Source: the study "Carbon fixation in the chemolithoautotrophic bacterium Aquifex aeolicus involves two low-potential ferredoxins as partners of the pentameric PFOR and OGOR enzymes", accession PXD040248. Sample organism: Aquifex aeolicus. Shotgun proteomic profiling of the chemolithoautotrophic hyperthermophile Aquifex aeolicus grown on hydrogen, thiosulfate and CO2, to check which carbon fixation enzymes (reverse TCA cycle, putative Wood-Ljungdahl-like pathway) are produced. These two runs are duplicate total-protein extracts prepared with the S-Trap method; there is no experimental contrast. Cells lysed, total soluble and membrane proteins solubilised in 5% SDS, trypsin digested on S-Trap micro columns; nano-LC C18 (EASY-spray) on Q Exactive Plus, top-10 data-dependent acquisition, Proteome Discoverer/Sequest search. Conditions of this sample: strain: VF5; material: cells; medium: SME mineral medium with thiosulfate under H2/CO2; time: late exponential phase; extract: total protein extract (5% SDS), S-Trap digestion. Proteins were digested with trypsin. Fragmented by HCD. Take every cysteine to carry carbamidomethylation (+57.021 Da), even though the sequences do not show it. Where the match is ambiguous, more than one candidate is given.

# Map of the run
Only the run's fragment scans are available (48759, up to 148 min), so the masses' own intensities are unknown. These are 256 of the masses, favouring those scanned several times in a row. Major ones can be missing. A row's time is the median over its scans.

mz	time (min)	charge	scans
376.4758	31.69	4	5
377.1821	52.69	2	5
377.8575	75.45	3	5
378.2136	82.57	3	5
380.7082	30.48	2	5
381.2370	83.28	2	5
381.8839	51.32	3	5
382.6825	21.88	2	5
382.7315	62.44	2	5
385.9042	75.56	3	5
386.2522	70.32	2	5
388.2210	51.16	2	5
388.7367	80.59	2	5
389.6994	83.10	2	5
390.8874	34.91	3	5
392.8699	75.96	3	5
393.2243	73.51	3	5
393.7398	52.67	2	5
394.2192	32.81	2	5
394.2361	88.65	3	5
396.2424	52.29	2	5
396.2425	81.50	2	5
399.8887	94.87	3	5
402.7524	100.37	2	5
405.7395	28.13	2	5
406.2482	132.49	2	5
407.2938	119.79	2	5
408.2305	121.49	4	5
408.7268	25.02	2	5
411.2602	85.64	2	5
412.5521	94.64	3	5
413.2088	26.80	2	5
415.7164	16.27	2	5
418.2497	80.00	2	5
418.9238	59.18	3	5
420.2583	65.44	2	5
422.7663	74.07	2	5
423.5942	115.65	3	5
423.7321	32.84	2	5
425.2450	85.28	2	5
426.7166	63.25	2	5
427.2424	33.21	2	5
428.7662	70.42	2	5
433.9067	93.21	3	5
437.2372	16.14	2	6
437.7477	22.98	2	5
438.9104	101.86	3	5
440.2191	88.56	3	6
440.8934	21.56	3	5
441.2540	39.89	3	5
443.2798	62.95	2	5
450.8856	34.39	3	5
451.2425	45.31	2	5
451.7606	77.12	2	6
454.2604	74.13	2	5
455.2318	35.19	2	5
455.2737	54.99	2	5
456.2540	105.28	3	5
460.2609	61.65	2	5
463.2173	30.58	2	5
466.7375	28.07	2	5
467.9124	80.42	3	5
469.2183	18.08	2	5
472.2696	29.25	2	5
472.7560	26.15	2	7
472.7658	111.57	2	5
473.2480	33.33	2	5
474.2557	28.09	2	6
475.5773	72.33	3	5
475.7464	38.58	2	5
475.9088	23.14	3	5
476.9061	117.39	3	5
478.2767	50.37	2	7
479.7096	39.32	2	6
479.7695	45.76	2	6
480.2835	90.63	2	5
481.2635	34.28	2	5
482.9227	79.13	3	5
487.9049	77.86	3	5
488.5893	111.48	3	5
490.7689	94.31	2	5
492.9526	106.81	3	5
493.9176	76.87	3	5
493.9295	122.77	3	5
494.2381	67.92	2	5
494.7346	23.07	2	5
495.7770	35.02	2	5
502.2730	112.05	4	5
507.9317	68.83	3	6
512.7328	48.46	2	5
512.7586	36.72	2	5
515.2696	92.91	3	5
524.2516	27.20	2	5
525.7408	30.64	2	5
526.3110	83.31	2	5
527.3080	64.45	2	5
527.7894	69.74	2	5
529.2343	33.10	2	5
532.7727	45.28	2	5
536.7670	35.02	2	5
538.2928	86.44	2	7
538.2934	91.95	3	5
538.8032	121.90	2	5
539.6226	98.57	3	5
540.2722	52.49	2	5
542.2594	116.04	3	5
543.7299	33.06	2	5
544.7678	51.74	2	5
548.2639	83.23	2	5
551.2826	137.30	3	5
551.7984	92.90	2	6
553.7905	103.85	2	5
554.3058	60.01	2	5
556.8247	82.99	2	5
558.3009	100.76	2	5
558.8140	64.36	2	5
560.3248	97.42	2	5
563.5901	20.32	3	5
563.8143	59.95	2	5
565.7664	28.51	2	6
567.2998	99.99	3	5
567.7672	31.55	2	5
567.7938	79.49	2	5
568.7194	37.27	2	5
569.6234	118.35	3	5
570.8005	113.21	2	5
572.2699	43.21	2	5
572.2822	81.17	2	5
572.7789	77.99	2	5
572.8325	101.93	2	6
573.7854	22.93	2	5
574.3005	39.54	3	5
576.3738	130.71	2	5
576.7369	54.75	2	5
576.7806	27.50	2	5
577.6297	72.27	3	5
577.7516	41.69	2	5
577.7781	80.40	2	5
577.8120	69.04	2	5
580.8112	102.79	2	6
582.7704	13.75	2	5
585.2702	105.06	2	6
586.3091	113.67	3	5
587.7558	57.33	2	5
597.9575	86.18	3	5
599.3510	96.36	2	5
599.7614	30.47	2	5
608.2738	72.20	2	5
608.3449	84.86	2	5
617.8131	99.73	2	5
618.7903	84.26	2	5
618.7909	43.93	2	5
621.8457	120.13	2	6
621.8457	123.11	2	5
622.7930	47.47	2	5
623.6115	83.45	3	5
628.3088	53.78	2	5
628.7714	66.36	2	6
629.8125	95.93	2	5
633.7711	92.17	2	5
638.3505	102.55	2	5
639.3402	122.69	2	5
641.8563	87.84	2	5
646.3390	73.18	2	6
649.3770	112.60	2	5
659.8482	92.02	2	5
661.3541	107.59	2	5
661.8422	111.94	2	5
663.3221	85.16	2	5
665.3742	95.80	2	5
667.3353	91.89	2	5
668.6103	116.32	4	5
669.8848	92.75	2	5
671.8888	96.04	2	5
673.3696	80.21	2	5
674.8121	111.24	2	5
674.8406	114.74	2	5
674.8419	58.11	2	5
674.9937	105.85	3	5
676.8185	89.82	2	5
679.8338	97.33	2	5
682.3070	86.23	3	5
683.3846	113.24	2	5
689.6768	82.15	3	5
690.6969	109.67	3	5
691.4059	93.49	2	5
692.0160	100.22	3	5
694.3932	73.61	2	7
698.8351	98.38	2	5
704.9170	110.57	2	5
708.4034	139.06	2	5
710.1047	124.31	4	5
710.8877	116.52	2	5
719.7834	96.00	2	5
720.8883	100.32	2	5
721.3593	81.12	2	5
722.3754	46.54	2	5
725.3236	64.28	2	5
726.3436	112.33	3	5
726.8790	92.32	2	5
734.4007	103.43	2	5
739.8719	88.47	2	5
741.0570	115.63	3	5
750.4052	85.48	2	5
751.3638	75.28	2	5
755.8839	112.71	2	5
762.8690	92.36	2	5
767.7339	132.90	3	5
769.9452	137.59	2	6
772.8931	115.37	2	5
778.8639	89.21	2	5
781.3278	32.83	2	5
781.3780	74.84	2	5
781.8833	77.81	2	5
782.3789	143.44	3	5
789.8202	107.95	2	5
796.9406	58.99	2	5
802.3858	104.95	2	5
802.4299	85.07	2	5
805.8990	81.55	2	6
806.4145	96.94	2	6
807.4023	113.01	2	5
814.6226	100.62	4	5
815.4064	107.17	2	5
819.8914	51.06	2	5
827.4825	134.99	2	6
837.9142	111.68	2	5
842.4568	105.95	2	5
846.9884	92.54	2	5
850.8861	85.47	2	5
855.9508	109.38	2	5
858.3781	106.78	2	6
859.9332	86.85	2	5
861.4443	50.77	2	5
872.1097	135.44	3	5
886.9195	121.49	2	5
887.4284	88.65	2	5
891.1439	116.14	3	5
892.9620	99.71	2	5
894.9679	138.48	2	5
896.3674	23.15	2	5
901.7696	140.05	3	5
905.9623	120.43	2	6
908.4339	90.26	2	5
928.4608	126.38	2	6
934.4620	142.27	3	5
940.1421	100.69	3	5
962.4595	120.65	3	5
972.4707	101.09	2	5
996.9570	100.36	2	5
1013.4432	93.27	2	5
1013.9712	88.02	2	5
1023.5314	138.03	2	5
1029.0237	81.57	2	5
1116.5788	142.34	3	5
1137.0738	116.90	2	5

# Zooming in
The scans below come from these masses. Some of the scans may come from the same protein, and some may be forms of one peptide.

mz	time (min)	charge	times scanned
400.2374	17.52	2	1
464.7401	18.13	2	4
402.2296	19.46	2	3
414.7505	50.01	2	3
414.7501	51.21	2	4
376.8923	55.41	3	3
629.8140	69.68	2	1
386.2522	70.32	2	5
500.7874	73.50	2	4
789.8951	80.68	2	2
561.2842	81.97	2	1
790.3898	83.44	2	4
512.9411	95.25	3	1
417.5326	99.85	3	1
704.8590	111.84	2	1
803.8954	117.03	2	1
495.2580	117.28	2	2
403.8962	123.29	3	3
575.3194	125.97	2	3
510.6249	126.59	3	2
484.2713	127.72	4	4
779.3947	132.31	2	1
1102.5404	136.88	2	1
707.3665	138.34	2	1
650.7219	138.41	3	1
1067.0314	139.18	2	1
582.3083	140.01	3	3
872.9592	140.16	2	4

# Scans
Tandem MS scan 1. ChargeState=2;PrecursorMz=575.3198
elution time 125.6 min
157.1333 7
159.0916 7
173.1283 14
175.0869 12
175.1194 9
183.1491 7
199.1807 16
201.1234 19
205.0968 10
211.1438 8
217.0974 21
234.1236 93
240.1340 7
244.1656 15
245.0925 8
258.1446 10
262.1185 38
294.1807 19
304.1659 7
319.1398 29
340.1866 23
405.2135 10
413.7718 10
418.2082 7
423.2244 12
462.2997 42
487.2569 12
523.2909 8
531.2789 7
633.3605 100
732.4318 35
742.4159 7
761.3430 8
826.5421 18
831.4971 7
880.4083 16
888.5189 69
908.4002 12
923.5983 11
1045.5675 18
ID: NFGVVPLEFK
Confidence: 0.99
Close rivals: none
Source protein: Aconitate hydratase A (aco, O67656)
Interpreted peaks: 183.1491 -> internal PL-CO; 205.0968 -> internal FG; 211.1438 -> internal PL; 234.1236 -> a2; 245.0925 -> b2-NH3; 262.1185 -> b2; 294.1807 -> y2; 304.1659 -> internal FGV; 319.1398 -> b3; 340.1866 -> internal PLE; 405.2135 -> y3-H2O; 418.2082 -> b4; 423.2244 -> y3; 487.2569 -> internal PLEF; 633.3605 -> y5; 732.4318 -> y6; 831.4971 -> y7; 888.5189 -> y8

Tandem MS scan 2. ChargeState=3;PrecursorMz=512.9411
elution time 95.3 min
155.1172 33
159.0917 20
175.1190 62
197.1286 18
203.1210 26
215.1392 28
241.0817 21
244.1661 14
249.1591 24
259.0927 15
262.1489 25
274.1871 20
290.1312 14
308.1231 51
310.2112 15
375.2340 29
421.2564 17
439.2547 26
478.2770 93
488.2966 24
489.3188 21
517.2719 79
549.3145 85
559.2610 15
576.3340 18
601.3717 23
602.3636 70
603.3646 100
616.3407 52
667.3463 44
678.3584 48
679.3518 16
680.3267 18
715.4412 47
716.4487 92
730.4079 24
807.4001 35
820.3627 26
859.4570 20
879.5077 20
ID: KYPVLEEEAGFVR
Confidence: 0.99
Close rivals: none
Source protein: Uncharacterized protein (aq_1333, O67352)
Interpreted peaks: 175.1190 -> y1; 274.1871 -> y2; 310.2112 -> internal PVL; 421.2564 -> y3; 439.2547 -> internal PVLE; 478.2770 -> y4; 549.3145 -> y5; 601.3717 -> b5; 678.3584 -> y6; 730.4079 -> b6; 807.4001 -> y7; 859.4570 -> b7
Another precursor seems to contribute: SGYLNLISR/2 at m/z 511.79, with 262.1489 -> y2; 308.1231 -> b3; 375.2340 -> y3; 602.3636 -> y5; 715.4412 -> y6

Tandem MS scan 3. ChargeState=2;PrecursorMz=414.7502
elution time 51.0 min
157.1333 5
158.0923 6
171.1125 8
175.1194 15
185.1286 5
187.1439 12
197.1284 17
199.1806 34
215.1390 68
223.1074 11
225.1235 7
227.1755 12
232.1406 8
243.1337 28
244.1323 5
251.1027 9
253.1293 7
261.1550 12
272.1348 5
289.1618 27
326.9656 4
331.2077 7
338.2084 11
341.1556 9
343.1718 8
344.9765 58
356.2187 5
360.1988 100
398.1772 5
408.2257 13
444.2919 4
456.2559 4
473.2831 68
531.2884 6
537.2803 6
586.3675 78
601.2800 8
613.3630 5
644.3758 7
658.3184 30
ID: EILIAGGR
Confidence: 0.99
Close rivals: none
Source protein: Aconitate hydratase A (aco, O67656)
Interpreted peaks: 157.1333 -> internal IA-CO; 158.0923 -> y1-NH3; 175.1194 -> y1; 185.1286 -> internal IA; 199.1806 -> internal IL-CO; 215.1390 -> a2; 225.1235 -> b2-H2O; 227.1755 -> internal IL; 232.1406 -> y2; 243.1337 -> b2; 272.1348 -> y3-NH3; 289.1618 -> y3; 338.2084 -> b3-H2O; 343.1718 -> y4-NH3; 356.2187 -> b3; 360.1988 -> y4; 456.2559 -> y5-NH3; 473.2831 -> y5; 586.3675 -> y6

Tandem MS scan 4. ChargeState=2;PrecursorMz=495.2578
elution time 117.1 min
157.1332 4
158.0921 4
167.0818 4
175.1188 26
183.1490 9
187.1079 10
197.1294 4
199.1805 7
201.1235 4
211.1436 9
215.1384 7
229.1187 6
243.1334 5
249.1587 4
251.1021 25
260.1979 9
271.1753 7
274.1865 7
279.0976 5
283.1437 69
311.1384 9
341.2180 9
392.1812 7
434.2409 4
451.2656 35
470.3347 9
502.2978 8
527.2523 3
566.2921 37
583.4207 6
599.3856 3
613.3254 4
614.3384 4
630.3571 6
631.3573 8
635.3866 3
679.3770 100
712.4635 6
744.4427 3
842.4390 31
ID: FYLDYLR
Confidence: 0.99
Close rivals: none
Source protein: Uncharacterized protein (aq_1333, O67352)
Interpreted peaks: 158.0921 -> y1-NH3; 175.1188 -> y1; 201.1235 -> internal LD-CO; 229.1187 -> internal LD; 251.1021 -> internal DY-CO; 271.1753 -> y2-NH3; 279.0976 -> internal DY; 283.1437 -> a2; 311.1384 -> b2; 392.1812 -> internal YLD; 434.2409 -> y3-NH3; 451.2656 -> y3; 566.2921 -> y4; 679.3770 -> y5; 842.4390 -> y6

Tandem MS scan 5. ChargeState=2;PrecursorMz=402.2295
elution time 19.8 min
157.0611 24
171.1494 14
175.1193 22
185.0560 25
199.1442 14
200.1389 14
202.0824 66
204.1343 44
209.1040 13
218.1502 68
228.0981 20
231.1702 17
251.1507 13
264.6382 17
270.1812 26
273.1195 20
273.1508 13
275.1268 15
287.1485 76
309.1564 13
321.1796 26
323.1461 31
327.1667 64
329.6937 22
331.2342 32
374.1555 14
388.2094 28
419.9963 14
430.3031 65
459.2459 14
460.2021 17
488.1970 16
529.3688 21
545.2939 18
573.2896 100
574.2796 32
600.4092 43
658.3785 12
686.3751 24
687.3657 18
ID: IHHANLV
Confidence: 0.90
Close rivals: none
Source protein: Aconitate hydratase A (aco, O67656)
Interpreted peaks: 231.1702 -> y2; 251.1507 -> b2; 287.1485 -> b5++; 323.1461 -> internal HAN; 388.2094 -> b3; 459.2459 -> b4; 460.2021 -> internal HHAN; 545.2939 -> a5; 573.2896 -> b5; 658.3785 -> a6; 686.3751 -> b6

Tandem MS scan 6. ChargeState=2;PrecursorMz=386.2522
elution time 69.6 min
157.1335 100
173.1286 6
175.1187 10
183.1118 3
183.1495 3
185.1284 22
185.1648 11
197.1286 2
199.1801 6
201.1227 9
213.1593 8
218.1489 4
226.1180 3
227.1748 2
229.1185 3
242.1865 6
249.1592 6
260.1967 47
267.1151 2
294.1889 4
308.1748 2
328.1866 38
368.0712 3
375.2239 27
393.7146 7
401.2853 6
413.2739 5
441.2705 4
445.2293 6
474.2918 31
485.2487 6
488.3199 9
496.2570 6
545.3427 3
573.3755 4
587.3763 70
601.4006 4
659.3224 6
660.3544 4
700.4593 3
ID: AIIVDLK
Confidence: 0.99
Close rivals: none
Source protein: Uncharacterized protein (aq_1333, O67352)
Interpreted peaks: 157.1335 -> a2; 185.1284 -> b2; 185.1648 -> internal IV-CO; 199.1801 -> internal II-CO; 201.1227 -> internal DL-CO; 213.1593 -> internal IV; 227.1748 -> internal II; 229.1185 -> internal DL; 242.1865 -> y2-H2O; 260.1967 -> y2; 294.1889 -> y5++; 328.1866 -> internal IVD; 375.2239 -> y3; 441.2705 -> internal IIVD; 474.2918 -> y4; 587.3763 -> y5; 700.4593 -> y6

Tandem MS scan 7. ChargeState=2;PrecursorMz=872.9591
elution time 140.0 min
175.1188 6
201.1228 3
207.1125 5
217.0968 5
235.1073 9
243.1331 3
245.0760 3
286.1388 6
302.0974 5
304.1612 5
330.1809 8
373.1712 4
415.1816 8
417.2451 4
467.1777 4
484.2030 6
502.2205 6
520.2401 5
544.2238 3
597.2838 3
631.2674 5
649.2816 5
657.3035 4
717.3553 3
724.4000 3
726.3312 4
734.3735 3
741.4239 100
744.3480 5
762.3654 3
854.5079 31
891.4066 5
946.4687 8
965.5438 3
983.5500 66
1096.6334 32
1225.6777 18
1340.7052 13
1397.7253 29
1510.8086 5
ID: FSLGDEIEIPNLIER
Confidence: 0.99
Close rivals: none
Source protein: Aconitate hydratase A (aco, O67656)
Interpreted peaks: 175.1188 -> y1; 201.1228 -> internal SL; 207.1125 -> a2; 217.0968 -> b2-H2O; 235.1073 -> b2; 243.1331 -> internal EI; 245.0760 -> internal DE; 286.1388 -> internal LGD; 302.0974 -> internal GDE; 304.1612 -> y2; 330.1809 -> b3-H2O; 373.1712 -> internal SLGD; 415.1816 -> internal LGDE; 417.2451 -> y3; 520.2401 -> b5; 631.2674 -> b6-H2O; 649.2816 -> b6; 724.4000 -> y6-NH3; 734.3735 -> a7; 741.4239 -> y6; 744.3480 -> b7-H2O; 762.3654 -> b7; 854.5079 -> y7; 891.4066 -> b8; 965.5438 -> y8-H2O; 983.5500 -> y8; 1096.6334 -> y9; 1225.6777 -> y10; 1340.7052 -> y11; 1397.7253 -> y12; 1510.8086 -> y13

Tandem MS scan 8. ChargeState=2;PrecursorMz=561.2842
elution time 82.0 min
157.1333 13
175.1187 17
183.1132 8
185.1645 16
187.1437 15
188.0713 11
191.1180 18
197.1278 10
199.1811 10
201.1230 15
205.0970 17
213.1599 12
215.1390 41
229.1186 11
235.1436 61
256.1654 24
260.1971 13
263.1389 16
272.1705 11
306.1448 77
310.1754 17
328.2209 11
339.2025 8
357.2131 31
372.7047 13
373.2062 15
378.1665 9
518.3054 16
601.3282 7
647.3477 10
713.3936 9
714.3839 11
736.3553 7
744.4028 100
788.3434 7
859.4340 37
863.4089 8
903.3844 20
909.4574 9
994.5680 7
ID: YVDPEFVPR
Confidence: 0.99
Close rivals: none
Source protein: Aconitate hydratase A (aco, O67656)
Interpreted peaks: 175.1187 -> y1; 235.1436 -> a2; 263.1389 -> b2; 272.1705 -> y2; 372.7047 -> y6++; 378.1665 -> b3; 518.3054 -> y4; 647.3477 -> y5; 744.4028 -> y6; 859.4340 -> y7

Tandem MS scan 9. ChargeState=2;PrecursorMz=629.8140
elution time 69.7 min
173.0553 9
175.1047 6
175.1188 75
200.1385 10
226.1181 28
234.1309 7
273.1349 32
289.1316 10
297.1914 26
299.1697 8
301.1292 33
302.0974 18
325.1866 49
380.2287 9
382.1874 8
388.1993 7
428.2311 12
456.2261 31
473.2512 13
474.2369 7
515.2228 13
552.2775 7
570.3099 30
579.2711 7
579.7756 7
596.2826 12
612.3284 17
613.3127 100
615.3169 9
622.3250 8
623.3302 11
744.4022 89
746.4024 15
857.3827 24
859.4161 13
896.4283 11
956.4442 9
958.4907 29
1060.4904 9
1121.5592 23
Compared with scan 8, this peptide measures about 137.06 Da heavier. The peaks in common include that scan's y1 and y6. Moved by the same mass: that scan's b3 to 515.2228 (b4 here).
ID: HYVDPEFVPR
Confidence: 0.99
Close rivals: none
Source protein: Aconitate hydratase A (aco, O67656)
Interpreted peaks: 175.1188 -> y1; 273.1349 -> a2; 301.1292 -> b2; 382.1874 -> b3-H2O; 515.2228 -> b4; 552.2775 -> y9-H2O++; 744.4022 -> y6; 958.4907 -> y8; 1121.5592 -> y9

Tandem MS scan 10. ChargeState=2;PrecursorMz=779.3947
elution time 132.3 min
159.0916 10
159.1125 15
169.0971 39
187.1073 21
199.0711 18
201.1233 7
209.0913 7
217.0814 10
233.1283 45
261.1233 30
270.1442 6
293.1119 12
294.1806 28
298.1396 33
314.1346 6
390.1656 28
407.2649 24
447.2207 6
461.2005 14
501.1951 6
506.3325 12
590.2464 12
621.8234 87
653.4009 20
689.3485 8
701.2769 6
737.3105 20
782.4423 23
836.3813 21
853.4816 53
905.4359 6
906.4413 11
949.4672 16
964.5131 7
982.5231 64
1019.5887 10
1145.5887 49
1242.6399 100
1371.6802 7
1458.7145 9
ID: VSEPYEAEFVLFK
Confidence: 0.99
Close rivals: none
Source protein: Uncharacterized protein aq_919 (aq_919, O67064)
Interpreted peaks: 159.1125 -> a2; 169.0971 -> b2-H2O; 187.1073 -> b2; 199.0711 -> internal SE-H2O; 217.0814 -> internal SE; 233.1283 -> internal PY-CO; 261.1233 -> internal PY; 293.1119 -> internal YE; 294.1806 -> y2; 298.1396 -> b3-H2O; 314.1346 -> internal SEP; 390.1656 -> internal EPY; 407.2649 -> y3; 447.2207 -> internal AEFV; 461.2005 -> internal PYEA; 506.3325 -> y4; 590.2464 -> internal PYEAE; 621.8234 -> y10++; 653.4009 -> y5; 737.3105 -> internal PYEAEF; 782.4423 -> y6; 853.4816 -> y7; 964.5131 -> y8-H2O; 982.5231 -> y8; 1145.5887 -> y9; 1242.6399 -> y10; 1371.6802 -> y11; 1458.7145 -> y12

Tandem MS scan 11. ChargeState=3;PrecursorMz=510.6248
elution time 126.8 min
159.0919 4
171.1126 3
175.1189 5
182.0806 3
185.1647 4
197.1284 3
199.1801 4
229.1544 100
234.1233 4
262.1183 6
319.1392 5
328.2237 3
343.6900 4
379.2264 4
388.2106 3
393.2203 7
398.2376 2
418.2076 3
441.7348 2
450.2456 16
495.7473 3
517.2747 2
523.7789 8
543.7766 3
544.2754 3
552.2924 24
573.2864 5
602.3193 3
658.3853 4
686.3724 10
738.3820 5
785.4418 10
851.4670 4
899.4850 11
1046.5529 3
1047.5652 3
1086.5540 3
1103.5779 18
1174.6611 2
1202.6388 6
Relative to scan 5, this peptide measures about 726.41 Da heavier. Shared peaks include scan 5's b3, b5 and b6.
ID: IHHANLVNFGVVPL
Confidence: 0.99
Close rivals: none
Source protein: Aconitate hydratase A (aco, O67656)
Interpreted peaks: 197.1284 -> internal VP; 229.1544 -> y2; 234.1233 -> internal NF-CO; 262.1183 -> internal NF; 319.1392 -> internal NFG; 328.2237 -> y3; 343.6900 -> b6++; 388.2106 -> b3; 393.2203 -> b7++; 398.2376 -> internal ANLV; 418.2076 -> internal VNFG; 441.7348 -> b8-NH3++; 450.2456 -> b8++; 523.7789 -> b9++; 543.7766 -> b10-NH3++; 544.2754 -> b10-NH3++ isotope; 552.2924 -> b10++; 573.2864 -> b5; 686.3724 -> b6; 785.4418 -> b7; 899.4850 -> b8; 1046.5529 -> b9; 1047.5652 -> b9 isotope; 1086.5540 -> b10-NH3; 1103.5779 -> b10; 1202.6388 -> b11

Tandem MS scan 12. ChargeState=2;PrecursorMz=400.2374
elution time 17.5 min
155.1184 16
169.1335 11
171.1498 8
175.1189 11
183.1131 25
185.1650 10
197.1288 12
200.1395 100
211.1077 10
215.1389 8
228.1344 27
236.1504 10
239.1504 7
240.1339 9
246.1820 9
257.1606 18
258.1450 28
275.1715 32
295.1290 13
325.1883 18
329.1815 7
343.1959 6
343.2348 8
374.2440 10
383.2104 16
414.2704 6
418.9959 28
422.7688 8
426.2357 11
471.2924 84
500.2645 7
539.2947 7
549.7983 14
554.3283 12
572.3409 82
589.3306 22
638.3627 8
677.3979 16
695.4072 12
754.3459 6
ID: NLTPVQK
Confidence: 0.90
Close rivals: none
Source protein: Aconitate hydratase A (aco, O67656)
Interpreted peaks: 169.1335 -> internal PV-CO; 197.1288 -> internal PV; 200.1395 -> a2; 211.1077 -> b2-NH3; 215.1389 -> internal LT; 228.1344 -> b2; 236.1504 -> y4++; 257.1606 -> y2-H2O; 258.1450 -> y2-NH3; 275.1715 -> y2; 325.1883 -> internal PVQ; 329.1815 -> b3; 374.2440 -> y3; 426.2357 -> b4; 471.2924 -> y4; 554.3283 -> y5-H2O; 572.3409 -> y5

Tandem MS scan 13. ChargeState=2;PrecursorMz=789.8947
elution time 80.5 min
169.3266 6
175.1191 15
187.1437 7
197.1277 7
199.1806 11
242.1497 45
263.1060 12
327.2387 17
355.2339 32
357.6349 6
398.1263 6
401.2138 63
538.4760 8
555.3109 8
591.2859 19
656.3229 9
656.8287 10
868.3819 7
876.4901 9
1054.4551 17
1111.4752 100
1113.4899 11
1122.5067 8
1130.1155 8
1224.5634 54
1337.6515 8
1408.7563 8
ID: AGIIIGGENYGQGSSR
Confidence: 0.90
Close rivals: none
Source protein: Aconitate hydratase A (aco, O67656)
Interpreted peaks: 175.1191 -> y1; 242.1497 -> b3; 327.2387 -> a4; 355.2339 -> b4; 591.2859 -> y6; 1054.4551 -> y10; 1111.4752 -> y11; 1224.5634 -> y12; 1337.6515 -> y13

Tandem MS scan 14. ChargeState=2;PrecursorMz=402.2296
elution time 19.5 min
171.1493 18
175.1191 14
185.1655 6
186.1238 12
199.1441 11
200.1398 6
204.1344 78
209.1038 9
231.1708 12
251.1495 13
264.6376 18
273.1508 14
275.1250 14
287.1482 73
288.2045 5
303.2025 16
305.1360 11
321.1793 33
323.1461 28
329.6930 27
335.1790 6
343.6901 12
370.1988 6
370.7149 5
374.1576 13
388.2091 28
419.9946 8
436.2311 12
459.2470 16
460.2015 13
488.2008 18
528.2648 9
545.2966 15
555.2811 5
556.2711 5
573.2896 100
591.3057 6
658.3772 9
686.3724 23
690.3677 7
The same precursor as scan 5 and at about the same time. The peaks in common include that scan's b2, b3, b4, b5, b5++, b6 and y2.
ID: IHHANLV
Confidence: 0.98
Close rivals: none
Source protein: Aconitate hydratase A (aco, O67656)
Interpreted peaks: 209.1038 -> internal HA; 231.1708 -> y2; 251.1495 -> b2; 275.1250 -> internal HH; 287.1482 -> b5++; 323.1461 -> internal HAN; 335.1790 -> b6-NH3++; 343.6901 -> b6++; 370.1988 -> b3-H2O; 388.2091 -> b3; 436.2311 -> internal HANL; 459.2470 -> b4; 460.2015 -> internal HHAN; 545.2966 -> a5; 555.2811 -> b5-H2O; 573.2896 -> b5; 658.3772 -> a6; 686.3724 -> b6; 690.3677 -> y6

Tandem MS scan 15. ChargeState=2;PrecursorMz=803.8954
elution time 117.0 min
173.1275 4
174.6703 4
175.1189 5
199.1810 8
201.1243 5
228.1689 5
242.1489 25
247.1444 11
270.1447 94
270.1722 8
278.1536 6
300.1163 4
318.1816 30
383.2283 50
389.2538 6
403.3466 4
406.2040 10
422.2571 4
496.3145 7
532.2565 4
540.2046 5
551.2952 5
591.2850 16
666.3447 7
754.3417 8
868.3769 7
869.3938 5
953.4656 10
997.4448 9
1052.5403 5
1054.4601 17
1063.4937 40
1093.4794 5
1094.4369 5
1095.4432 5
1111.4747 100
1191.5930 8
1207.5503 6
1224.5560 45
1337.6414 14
Compared with scan 13, this peptide measures about 28.00 Da heavier. Recurring here: scan 13's y1, y6, y10, y11, y12 and y13. Shifted by that mass: scan 13's b3 to 270.1447, b4 to 383.2283.
ID: (+27.99)-AGIIIGGENYGQGSSR
Confidence: 0.85
Close rivals: something unlisted, probability 0.15
Source protein: Aconitate hydratase A (aco, O67656)
Interpreted peaks: 175.1189 -> y1; 242.1489 -> a3; 270.1447 -> b3; 383.2283 -> b4; 406.2040 -> y4; 496.3145 -> b5; 591.2850 -> y6; 754.3417 -> y7; 997.4448 -> y9; 1054.4601 -> y10; 1094.4369 -> y11-NH3; 1095.4432 -> y11-NH3 isotope; 1111.4747 -> y11; 1224.5560 -> y12; 1337.6414 -> y13

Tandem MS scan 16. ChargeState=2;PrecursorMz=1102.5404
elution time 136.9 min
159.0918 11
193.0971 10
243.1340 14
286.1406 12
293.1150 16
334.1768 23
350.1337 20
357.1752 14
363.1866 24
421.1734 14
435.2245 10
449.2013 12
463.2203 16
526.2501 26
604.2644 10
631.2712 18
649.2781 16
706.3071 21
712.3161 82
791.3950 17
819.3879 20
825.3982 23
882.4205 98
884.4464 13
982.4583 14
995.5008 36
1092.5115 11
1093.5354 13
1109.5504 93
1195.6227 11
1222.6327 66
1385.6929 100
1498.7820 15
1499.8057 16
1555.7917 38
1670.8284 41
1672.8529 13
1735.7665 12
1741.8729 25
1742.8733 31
ID: LGYEADGLYINLGIGEYSEK
Confidence: 0.99
Close rivals: none
Source protein: Uncharacterized protein (aq_1333, O67352)
Interpreted peaks: 286.1406 -> internal DGL; 293.1150 -> internal YE; 334.1768 -> b3; 350.1337 -> internal GYE; 357.1752 -> internal ADGL; 363.1866 -> y3; 421.1734 -> internal GYEA; 435.2245 -> a4; 449.2013 -> internal DGLY; 463.2203 -> b4; 526.2501 -> y4; 631.2712 -> b6-H2O; 649.2781 -> b6; 706.3071 -> b7; 712.3161 -> y6; 791.3950 -> a8; 819.3879 -> b8; 825.3982 -> y7; 882.4205 -> y8; 982.4583 -> b9; 995.5008 -> y9; 1092.5115 -> y10-NH3; 1093.5354 -> precursor-H2O++; 1109.5504 -> y10; 1222.6327 -> y11; 1385.6929 -> y12; 1498.7820 -> y13; 1555.7917 -> y14; 1670.8284 -> y15; 1741.8729 -> y16; 1742.8733 -> y16 isotope

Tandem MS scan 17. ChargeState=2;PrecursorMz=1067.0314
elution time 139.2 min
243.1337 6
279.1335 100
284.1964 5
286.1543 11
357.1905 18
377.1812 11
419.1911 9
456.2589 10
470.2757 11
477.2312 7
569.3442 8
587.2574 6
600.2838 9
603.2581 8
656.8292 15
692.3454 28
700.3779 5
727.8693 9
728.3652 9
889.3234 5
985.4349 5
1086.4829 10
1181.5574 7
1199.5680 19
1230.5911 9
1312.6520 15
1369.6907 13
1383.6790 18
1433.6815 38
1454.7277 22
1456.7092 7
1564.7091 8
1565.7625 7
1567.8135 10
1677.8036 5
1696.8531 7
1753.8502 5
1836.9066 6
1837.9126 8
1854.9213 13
ID: VWAVLMPDGELM(+15.99)DDIVSVK
Confidence: 0.90
Close rivals: none
Source protein: Uncharacterized protein aq_919 (aq_919, O67064)
Interpreted peaks: 286.1543 -> b2; 357.1905 -> b3; 456.2589 -> b4; 569.3442 -> b5; 700.3779 -> b6; 1433.6815 -> y13; 1564.7091 -> y14; 1677.8036 -> y15

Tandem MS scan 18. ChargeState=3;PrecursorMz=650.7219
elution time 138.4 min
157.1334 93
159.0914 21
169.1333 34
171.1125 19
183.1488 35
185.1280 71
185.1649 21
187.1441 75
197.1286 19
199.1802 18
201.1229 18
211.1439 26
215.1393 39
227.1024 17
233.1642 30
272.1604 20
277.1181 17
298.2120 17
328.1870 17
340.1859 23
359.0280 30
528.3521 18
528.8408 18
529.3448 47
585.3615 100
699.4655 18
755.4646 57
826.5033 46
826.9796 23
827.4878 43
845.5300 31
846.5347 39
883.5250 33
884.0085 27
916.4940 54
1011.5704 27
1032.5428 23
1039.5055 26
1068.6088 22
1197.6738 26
ID: AIIVDLKEELAGIPELVK
Confidence: 0.90
Close rivals: none
Source protein: Uncharacterized protein (aq_1333, O67352)
Interpreted peaks: 157.1334 -> a2; 185.1280 -> b2; 298.2120 -> b3; 328.1870 -> internal IVD; 340.1859 -> internal IPE; 585.3615 -> y5; 755.4646 -> y7; 826.5033 -> y8; 826.9796 -> y15++; 827.4878 -> y15++ isotope; 883.5250 -> y16++; 1011.5704 -> b9; 1197.6738 -> y11

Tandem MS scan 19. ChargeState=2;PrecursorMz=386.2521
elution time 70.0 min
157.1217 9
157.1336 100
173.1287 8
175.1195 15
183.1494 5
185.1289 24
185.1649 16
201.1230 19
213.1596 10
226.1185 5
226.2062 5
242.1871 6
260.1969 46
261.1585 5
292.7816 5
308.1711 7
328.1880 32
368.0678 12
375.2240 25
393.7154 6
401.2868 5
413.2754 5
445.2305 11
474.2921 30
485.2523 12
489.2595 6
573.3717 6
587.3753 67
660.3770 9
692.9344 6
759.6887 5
Same precursor as scan 6 and at about the same time. The peaks in common include scan 6's b2, y2, y3, y4 and y5.
ID: AIIVDLK
Confidence: 0.98
Close rivals: none
Source protein: Uncharacterized protein (aq_1333, O67352)
Interpreted peaks: 157.1336 -> a2; 185.1289 -> b2; 185.1649 -> internal IV-CO; 213.1596 -> internal IV; 242.1871 -> y2-H2O; 260.1969 -> y2; 328.1880 -> internal IVD; 375.2240 -> y3; 474.2921 -> y4; 587.3753 -> y5

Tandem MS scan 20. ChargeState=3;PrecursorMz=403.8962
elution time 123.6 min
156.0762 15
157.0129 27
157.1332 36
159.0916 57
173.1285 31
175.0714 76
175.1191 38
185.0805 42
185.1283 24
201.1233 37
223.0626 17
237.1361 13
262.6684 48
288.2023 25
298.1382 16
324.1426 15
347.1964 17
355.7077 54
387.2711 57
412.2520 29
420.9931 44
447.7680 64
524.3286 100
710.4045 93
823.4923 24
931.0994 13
ID: DSLALWHVLR
Confidence: 0.99
Close rivals: none
Source protein: Uncharacterized protein (aq_1333, O67352)
Interpreted peaks: 157.1332 -> internal LA-CO; 159.0916 -> W immonium; 173.1285 -> internal SL-CO; 175.0714 -> a2; 175.1191 -> y1; 185.1283 -> internal LA; 201.1233 -> internal SL; 237.1361 -> internal HV; 262.6684 -> y4++; 288.2023 -> y2; 298.1382 -> b3-H2O; 324.1426 -> internal WH; 347.1964 -> y5-NH3++; 355.7077 -> y5++; 387.2711 -> y3; 412.2520 -> y6++; 447.7680 -> y7++; 524.3286 -> y4; 710.4045 -> y5; 823.4923 -> y6

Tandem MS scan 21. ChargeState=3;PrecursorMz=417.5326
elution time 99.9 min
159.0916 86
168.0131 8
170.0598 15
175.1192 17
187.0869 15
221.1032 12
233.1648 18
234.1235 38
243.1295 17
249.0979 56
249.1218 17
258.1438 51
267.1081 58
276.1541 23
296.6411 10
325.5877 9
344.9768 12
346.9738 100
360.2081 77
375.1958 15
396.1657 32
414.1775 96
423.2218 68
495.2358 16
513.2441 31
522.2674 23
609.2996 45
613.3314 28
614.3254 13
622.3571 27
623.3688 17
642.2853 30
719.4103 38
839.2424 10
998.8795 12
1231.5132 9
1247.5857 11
ID: EHFVEWFEK
Confidence: 0.99
Close rivals: none
Source protein: Uncharacterized protein (aq_1333, O67352)
Interpreted peaks: 159.0916 -> W immonium; 249.0979 -> b2-H2O; 258.1438 -> y2-H2O; 267.1081 -> b2; 276.1541 -> y2; 296.6411 -> y4-NH3++; 396.1657 -> b3-H2O; 414.1775 -> b3; 423.2218 -> y3; 495.2358 -> b4-H2O; 513.2441 -> b4; 609.2996 -> y4; 642.2853 -> b5

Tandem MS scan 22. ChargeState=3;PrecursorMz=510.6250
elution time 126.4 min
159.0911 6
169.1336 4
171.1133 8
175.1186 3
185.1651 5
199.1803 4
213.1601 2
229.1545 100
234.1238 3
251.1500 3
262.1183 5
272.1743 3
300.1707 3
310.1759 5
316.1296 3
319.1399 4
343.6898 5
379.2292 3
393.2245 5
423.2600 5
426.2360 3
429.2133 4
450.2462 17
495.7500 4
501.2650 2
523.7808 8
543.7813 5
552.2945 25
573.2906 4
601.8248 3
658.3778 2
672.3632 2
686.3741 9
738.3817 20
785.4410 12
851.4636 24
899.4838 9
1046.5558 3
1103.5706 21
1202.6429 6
The same precursor as scan 11 and at about the same time. The peaks in common include that scan's b8, b8++, b9, b9++, b10, b10++, b11 and y2.
ID: IHHANLVNFGVVPL
Confidence: 0.99
Close rivals: none
Source protein: Aconitate hydratase A (aco, O67656)
Interpreted peaks: 185.1651 -> internal LV-CO; 213.1601 -> internal LV; 229.1545 -> y2; 234.1238 -> internal NF-CO; 251.1500 -> b2; 262.1183 -> internal NF; 319.1399 -> internal NFG; 343.6898 -> b6++; 393.2245 -> b7++; 450.2462 -> b8++; 523.7808 -> b9++; 543.7813 -> b10-NH3++; 552.2945 -> b10++; 573.2906 -> b5; 601.8248 -> b11++; 658.3778 -> a6; 686.3741 -> b6; 785.4410 -> b7; 899.4838 -> b8; 1046.5558 -> b9; 1103.5706 -> b10; 1202.6429 -> b11

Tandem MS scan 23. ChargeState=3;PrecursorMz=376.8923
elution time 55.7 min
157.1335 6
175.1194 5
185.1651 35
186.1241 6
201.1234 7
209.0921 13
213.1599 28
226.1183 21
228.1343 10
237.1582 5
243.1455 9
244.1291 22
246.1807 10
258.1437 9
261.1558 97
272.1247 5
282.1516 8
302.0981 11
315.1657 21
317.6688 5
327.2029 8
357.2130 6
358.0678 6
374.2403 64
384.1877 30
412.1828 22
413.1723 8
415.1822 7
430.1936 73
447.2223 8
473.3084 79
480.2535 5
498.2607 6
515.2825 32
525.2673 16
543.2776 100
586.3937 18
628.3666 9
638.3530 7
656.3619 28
ID: KGEDILVINK
Confidence: 0.99
Close rivals: none
Source protein: Aconitate hydratase A (aco, O67656)
Interpreted peaks: 185.1651 -> internal LV-CO; 186.1241 -> b2; 213.1599 -> internal LV; 228.1343 -> internal IN; 237.1582 -> y4++; 243.1455 -> y2-H2O; 244.1291 -> y2-NH3; 261.1558 -> y2; 302.0981 -> internal GED; 315.1657 -> b3; 327.2029 -> internal VIN; 357.2130 -> y3-NH3; 374.2403 -> y3; 412.1828 -> b4-H2O; 415.1822 -> internal GEDI; 430.1936 -> b4; 473.3084 -> y4; 515.2825 -> a5; 525.2673 -> b5-H2O; 543.2776 -> b5; 586.3937 -> y5; 628.3666 -> a6; 638.3530 -> b6-H2O; 656.3619 -> b6

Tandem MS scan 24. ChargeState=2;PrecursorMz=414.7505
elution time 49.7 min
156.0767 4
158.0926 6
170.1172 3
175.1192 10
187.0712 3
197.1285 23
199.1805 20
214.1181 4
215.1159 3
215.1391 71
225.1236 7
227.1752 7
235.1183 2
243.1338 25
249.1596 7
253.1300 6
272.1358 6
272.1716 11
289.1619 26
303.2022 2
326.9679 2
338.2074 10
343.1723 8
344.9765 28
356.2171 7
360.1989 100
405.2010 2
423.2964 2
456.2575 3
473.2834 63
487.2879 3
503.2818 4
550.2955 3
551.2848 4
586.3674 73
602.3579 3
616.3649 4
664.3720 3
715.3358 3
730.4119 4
The same precursor as scan 3. Shared peaks include that scan's b2, b3, y1, y3, y4, y5 and y6.
ID: EILIAGGR
Confidence: 0.99
Close rivals: none
Source protein: Aconitate hydratase A (aco, O67656)
Interpreted peaks: 158.0926 -> y1-NH3; 175.1192 -> y1; 199.1805 -> internal IL-CO; 215.1159 -> y2-NH3; 215.1391 -> a2; 225.1236 -> b2-H2O; 227.1752 -> internal IL; 243.1338 -> b2; 272.1358 -> y3-NH3; 289.1619 -> y3; 338.2074 -> b3-H2O; 343.1723 -> y4-NH3; 356.2171 -> b3; 360.1989 -> y4; 456.2575 -> y5-NH3; 473.2834 -> y5; 586.3674 -> y6

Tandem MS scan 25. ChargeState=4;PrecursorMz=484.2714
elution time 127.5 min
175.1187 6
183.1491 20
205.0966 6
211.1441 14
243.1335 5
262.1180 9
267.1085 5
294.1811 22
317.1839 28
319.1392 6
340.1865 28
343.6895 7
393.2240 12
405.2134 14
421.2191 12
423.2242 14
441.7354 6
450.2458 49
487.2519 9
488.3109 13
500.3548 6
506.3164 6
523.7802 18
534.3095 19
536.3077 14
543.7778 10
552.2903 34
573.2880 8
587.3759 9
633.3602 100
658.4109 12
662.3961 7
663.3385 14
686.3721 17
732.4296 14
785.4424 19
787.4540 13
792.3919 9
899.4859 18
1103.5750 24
Compared with scan 22, this peptide measures about 404.20 Da heavier. The peaks in common include that scan's b6++, b7, b7++, b8, b8++, b9++, b10 and b10++. Moved by the same mass: scan 22's y2 to 633.3602 (y5 here).
ID: IHHANLVNFGVVPLEFK
Confidence: 0.99
Close rivals: none
Source protein: Aconitate hydratase A (aco, O67656)
Interpreted peaks: 183.1491 -> internal PL-CO; 205.0966 -> internal FG; 211.1441 -> internal PL; 243.1335 -> internal LE; 262.1180 -> internal NF; 294.1811 -> y2; 317.1839 -> y5++; 319.1392 -> internal NFG; 340.1865 -> internal PLE; 343.6895 -> b6++; 393.2240 -> b7++; 405.2134 -> y3-H2O; 423.2242 -> y3; 441.7354 -> b8-NH3++; 450.2458 -> b8++; 487.2519 -> internal PLEF; 523.7802 -> b9++; 536.3077 -> y4; 543.7778 -> b10-NH3++; 552.2903 -> b10++; 573.2880 -> b5; 633.3602 -> y5; 686.3721 -> b6; 732.4296 -> y6; 785.4424 -> b7; 899.4859 -> b8; 1103.5750 -> b10

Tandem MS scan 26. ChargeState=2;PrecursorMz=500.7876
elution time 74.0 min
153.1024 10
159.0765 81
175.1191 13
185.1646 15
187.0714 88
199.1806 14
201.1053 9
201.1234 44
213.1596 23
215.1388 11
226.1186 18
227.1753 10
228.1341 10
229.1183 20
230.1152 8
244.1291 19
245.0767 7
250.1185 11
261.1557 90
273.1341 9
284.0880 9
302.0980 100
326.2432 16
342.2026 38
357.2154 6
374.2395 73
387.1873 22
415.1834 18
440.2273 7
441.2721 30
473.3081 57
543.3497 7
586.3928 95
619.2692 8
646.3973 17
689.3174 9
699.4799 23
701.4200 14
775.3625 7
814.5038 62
Against scan 23, this peptide measures about 128.09 Da lighter. Shared peaks include scan 23's y2, y3, y4 and y5. Shifted by that mass: that scan's b3 to 187.0714 (b2 here), b4 to 302.0980 (b3 here), b5 to 415.1834 (b4 here).
ID: GEDILVINK
Confidence: 0.99
Close rivals: none
Source protein: Aconitate hydratase A (aco, O67656)
Interpreted peaks: 159.0765 -> a2; 185.1646 -> internal LV-CO; 187.0714 -> b2; 199.1806 -> internal IL-CO; 201.1234 -> internal DI-CO; 213.1596 -> internal LV; 227.1753 -> internal IL; 228.1341 -> internal IN; 229.1183 -> internal DI; 244.1291 -> y2-NH3; 245.0767 -> internal ED; 261.1557 -> y2; 284.0880 -> b3-H2O; 302.0980 -> b3; 326.2432 -> internal ILV; 342.2026 -> internal DIL; 357.2154 -> y3-NH3; 374.2395 -> y3; 387.1873 -> a4; 415.1834 -> b4; 441.2721 -> internal DILV; 473.3081 -> y4; 586.3928 -> y5; 699.4799 -> y6; 814.5038 -> y7

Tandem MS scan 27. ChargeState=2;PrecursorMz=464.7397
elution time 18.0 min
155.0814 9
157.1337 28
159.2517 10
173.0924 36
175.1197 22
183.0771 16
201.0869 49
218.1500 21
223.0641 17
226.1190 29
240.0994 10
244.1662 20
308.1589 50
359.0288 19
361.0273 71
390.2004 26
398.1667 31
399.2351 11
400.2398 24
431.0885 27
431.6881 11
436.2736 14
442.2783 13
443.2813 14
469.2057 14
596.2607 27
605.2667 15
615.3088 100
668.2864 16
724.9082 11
ID: no confident match

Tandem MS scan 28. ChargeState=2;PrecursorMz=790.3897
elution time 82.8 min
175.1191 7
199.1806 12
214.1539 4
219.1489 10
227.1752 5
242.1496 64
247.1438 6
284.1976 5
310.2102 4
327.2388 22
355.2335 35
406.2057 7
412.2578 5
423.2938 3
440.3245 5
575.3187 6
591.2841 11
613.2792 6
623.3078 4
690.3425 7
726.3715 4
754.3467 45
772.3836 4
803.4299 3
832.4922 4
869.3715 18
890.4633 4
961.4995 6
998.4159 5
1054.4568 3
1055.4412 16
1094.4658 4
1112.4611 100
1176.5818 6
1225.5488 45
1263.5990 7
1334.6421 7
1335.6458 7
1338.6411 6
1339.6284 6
Relative to scan 13, this peptide measures about 0.99 Da heavier. The peaks in common include scan 13's b3, b4, y1 and y6. Moved by the same mass: that scan's y10 to 1055.4412, y11 to 1112.4611, y12 to 1225.5488, y13 to 1338.6411.
ID: AGIIIGGEN(+0.98)YGQGSSR
Confidence: 0.99
Close rivals: none
Source protein: Aconitate hydratase A (aco, O67656)
Interpreted peaks: 175.1191 -> y1; 199.1806 -> internal II-CO; 214.1539 -> a3; 227.1752 -> internal II; 242.1496 -> b3; 284.1976 -> internal GII; 327.2388 -> a4; 355.2335 -> b4; 406.2057 -> y4; 591.2841 -> y6; 613.2792 -> y12++; 726.3715 -> y14++; 754.3467 -> y7; 869.3715 -> y8; 998.4159 -> y9; 1055.4412 -> y10; 1094.4658 -> y11-H2O; 1112.4611 -> y11; 1225.5488 -> y12; 1338.6411 -> y13

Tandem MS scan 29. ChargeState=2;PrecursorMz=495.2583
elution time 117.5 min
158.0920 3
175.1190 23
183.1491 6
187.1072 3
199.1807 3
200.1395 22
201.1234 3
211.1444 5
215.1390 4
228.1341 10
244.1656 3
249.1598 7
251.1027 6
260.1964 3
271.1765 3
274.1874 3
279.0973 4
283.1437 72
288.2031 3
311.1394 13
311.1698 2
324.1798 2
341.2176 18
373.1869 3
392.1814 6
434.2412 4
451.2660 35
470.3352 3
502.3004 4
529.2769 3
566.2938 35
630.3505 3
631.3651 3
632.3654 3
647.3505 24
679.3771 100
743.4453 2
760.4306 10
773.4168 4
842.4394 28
The same precursor as scan 4 and at about the same time. Shared peaks include that scan's b2, y1, y3, y4, y5 and y6.
ID: FYLDYLR
Confidence: 0.99
Close rivals: none
Source protein: Uncharacterized protein (aq_1333, O67352)
Interpreted peaks: 158.0920 -> y1-NH3; 175.1190 -> y1; 251.1027 -> internal DY-CO; 271.1765 -> y2-NH3; 279.0973 -> internal DY; 283.1437 -> a2; 288.2031 -> y2; 311.1394 -> b2; 392.1814 -> internal YLD; 434.2412 -> y3-NH3; 451.2660 -> y3; 566.2938 -> y4; 679.3771 -> y5; 842.4394 -> y6

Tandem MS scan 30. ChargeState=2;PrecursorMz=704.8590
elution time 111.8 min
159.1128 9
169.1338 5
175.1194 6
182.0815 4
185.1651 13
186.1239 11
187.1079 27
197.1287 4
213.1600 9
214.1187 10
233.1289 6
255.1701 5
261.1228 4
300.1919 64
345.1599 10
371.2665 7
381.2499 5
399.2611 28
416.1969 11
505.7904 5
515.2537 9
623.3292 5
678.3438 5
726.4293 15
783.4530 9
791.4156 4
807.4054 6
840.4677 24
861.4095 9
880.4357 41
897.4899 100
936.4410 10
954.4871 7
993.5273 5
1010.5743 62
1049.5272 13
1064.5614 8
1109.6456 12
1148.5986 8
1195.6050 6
ID: YPVLEEEAGFVR
Confidence: 0.90
Close rivals: none
Source protein: Uncharacterized protein (aq_1333, O67352)
Interpreted peaks: 175.1194 -> y1; 233.1289 -> a2; 261.1228 -> b2; 623.3292 -> y11++; 807.4054 -> y7; 936.4410 -> y8; 1049.5272 -> y9; 1148.5986 -> y10
Another precursor seems to contribute: SVLVIGGGPAGLAAAR/2 at m/z 704.92, with 187.1079 -> b2; 300.1919 -> b3; 399.2611 -> b4; 726.4293 -> y8; 783.4530 -> y9; 840.4677 -> y10; 897.4899 -> y11; 1010.5743 -> y12; 1109.6456 -> y13

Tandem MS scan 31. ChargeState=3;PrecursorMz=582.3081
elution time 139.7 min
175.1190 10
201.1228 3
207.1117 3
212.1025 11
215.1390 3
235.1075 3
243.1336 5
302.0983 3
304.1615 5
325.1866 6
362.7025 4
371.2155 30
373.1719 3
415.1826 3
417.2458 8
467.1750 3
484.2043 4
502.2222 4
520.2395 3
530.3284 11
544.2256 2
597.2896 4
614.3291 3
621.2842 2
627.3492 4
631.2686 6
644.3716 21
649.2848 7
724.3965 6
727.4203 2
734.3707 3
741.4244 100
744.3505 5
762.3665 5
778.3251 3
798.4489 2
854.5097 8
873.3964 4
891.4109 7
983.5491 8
Same neutral mass as scan 7, at another charge and at about the same time. Recurring here: that scan's b7, b8, y1, y2, y3, y6, y7 and y8.
ID: FSLGDEIEIPNLIER
Confidence: 0.99
Close rivals: none
Source protein: Aconitate hydratase A (aco, O67656)
Interpreted peaks: 175.1190 -> y1; 201.1228 -> internal SL; 207.1117 -> a2; 212.1025 -> internal PN; 215.1390 -> internal EI-CO; 235.1075 -> b2; 243.1336 -> internal EI; 302.0983 -> internal GDE; 304.1615 -> y2; 325.1866 -> internal IPN; 362.7025 -> y6-NH3++; 371.2155 -> y6++; 373.1719 -> internal SLGD; 415.1826 -> internal LGDE; 417.2458 -> y3; 520.2395 -> b5; 530.3284 -> y4; 621.2842 -> a6; 627.3492 -> y5-NH3; 631.2686 -> b6-H2O; 644.3716 -> y5; 649.2848 -> b6; 724.3965 -> y6-NH3; 734.3707 -> a7; 741.4244 -> y6; 744.3505 -> b7-H2O; 762.3665 -> b7; 854.5097 -> y7; 873.3964 -> b8-H2O; 891.4109 -> b8; 983.5491 -> y8

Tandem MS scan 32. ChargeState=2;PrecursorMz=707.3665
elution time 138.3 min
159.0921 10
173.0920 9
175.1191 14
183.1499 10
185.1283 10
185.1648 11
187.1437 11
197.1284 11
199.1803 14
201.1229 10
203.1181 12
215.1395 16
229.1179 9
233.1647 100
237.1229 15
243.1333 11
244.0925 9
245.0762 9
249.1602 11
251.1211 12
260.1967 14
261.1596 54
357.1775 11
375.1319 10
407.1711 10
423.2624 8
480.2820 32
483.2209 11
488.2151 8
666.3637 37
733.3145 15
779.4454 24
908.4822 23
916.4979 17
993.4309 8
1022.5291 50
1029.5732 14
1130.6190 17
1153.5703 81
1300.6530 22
ID: IFMNELWGYIK
Confidence: 0.99
Close rivals: none
Source protein: Uncharacterized protein aq_919 (aq_919, O67064)
Interpreted peaks: 159.0921 -> W immonium; 215.1395 -> internal EL-CO; 233.1647 -> a2; 243.1333 -> internal EL; 244.0925 -> internal NE; 260.1967 -> y2; 261.1596 -> b2; 357.1775 -> internal NEL; 375.1319 -> internal MNE; 407.1711 -> internal WGY; 423.2624 -> y3; 480.2820 -> y4; 488.2151 -> internal MNEL; 666.3637 -> y5; 779.4454 -> y6; 908.4822 -> y7; 1022.5291 -> y8; 1153.5703 -> y9

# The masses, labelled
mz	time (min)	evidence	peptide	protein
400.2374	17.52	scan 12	NLTPVQK	aco
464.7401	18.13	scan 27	unknown	-
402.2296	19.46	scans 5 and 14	IHHANLV	aco
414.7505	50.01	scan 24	EILIAGGR	aco
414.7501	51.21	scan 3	EILIAGGR	aco
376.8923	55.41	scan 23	KGEDILVINK	aco
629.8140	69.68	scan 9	HYVDPEFVPR	aco
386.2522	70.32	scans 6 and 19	AIIVDLK	Uncharacterized protein (O67352)
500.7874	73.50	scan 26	GEDILVINK	aco
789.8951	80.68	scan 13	AGIIIGGENYGQGSSR	aco
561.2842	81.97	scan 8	YVDPEFVPR	aco
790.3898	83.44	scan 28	AGIIIGGEN(+0.98)YGQGSSR	aco
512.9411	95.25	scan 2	KYPVLEEEAGFVR	Uncharacterized protein (O67352)
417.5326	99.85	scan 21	EHFVEWFEK	Uncharacterized protein (O67352)
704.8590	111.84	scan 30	YPVLEEEAGFVR	Uncharacterized protein (O67352)
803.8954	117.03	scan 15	(+27.99)-AGIIIGGENYGQGSSR	aco
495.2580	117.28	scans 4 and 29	FYLDYLR	Uncharacterized protein (O67352)
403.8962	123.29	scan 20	DSLALWHVLR	Uncharacterized protein (O67352)
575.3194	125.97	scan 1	NFGVVPLEFK	aco
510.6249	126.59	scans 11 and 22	IHHANLVNFGVVPL	aco
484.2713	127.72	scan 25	IHHANLVNFGVVPLEFK	aco
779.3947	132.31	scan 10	VSEPYEAEFVLFK	aq_919
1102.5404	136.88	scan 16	LGYEADGLYINLGIGEYSEK	Uncharacterized protein (O67352)
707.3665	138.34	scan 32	IFMNELWGYIK	aq_919
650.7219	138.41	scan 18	AIIVDLKEELAGIPELVK	Uncharacterized protein (O67352)
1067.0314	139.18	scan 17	VWAVLMPDGELM(+15.99)DDIVSVK	aq_919
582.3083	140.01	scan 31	FSLGDEIEIPNLIER	aco
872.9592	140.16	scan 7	FSLGDEIEIPNLIER	aco

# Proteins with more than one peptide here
- Scans 1, 3, 5, 7, 8, 9, 11, 12, 13, 14, 15, 22, 23, 24, 25, 26, 28 and 31: 12 peptides of Aconitate hydratase A (aco, O67656). These scans cover residues 513-522, 532-547, 570-586, 594-608, 611-620 and 631-645 of its 659 residues.
- Scans 2, 4, 6, 16, 18, 19, 20, 21, 29 and 30: 8 peptides of Uncharacterized protein (aq_1333, O67352). These scans cover residues 25-33, 60-69, 71-90, 106-123, 181-193 and 251-257 of its 301 residues.
- Scans 10, 17 and 32: 3 peptides of Uncharacterized protein aq_919 (aq_919, O67064). These scans cover residues 39-57, 84-96 and 146-156 of its 159 residues.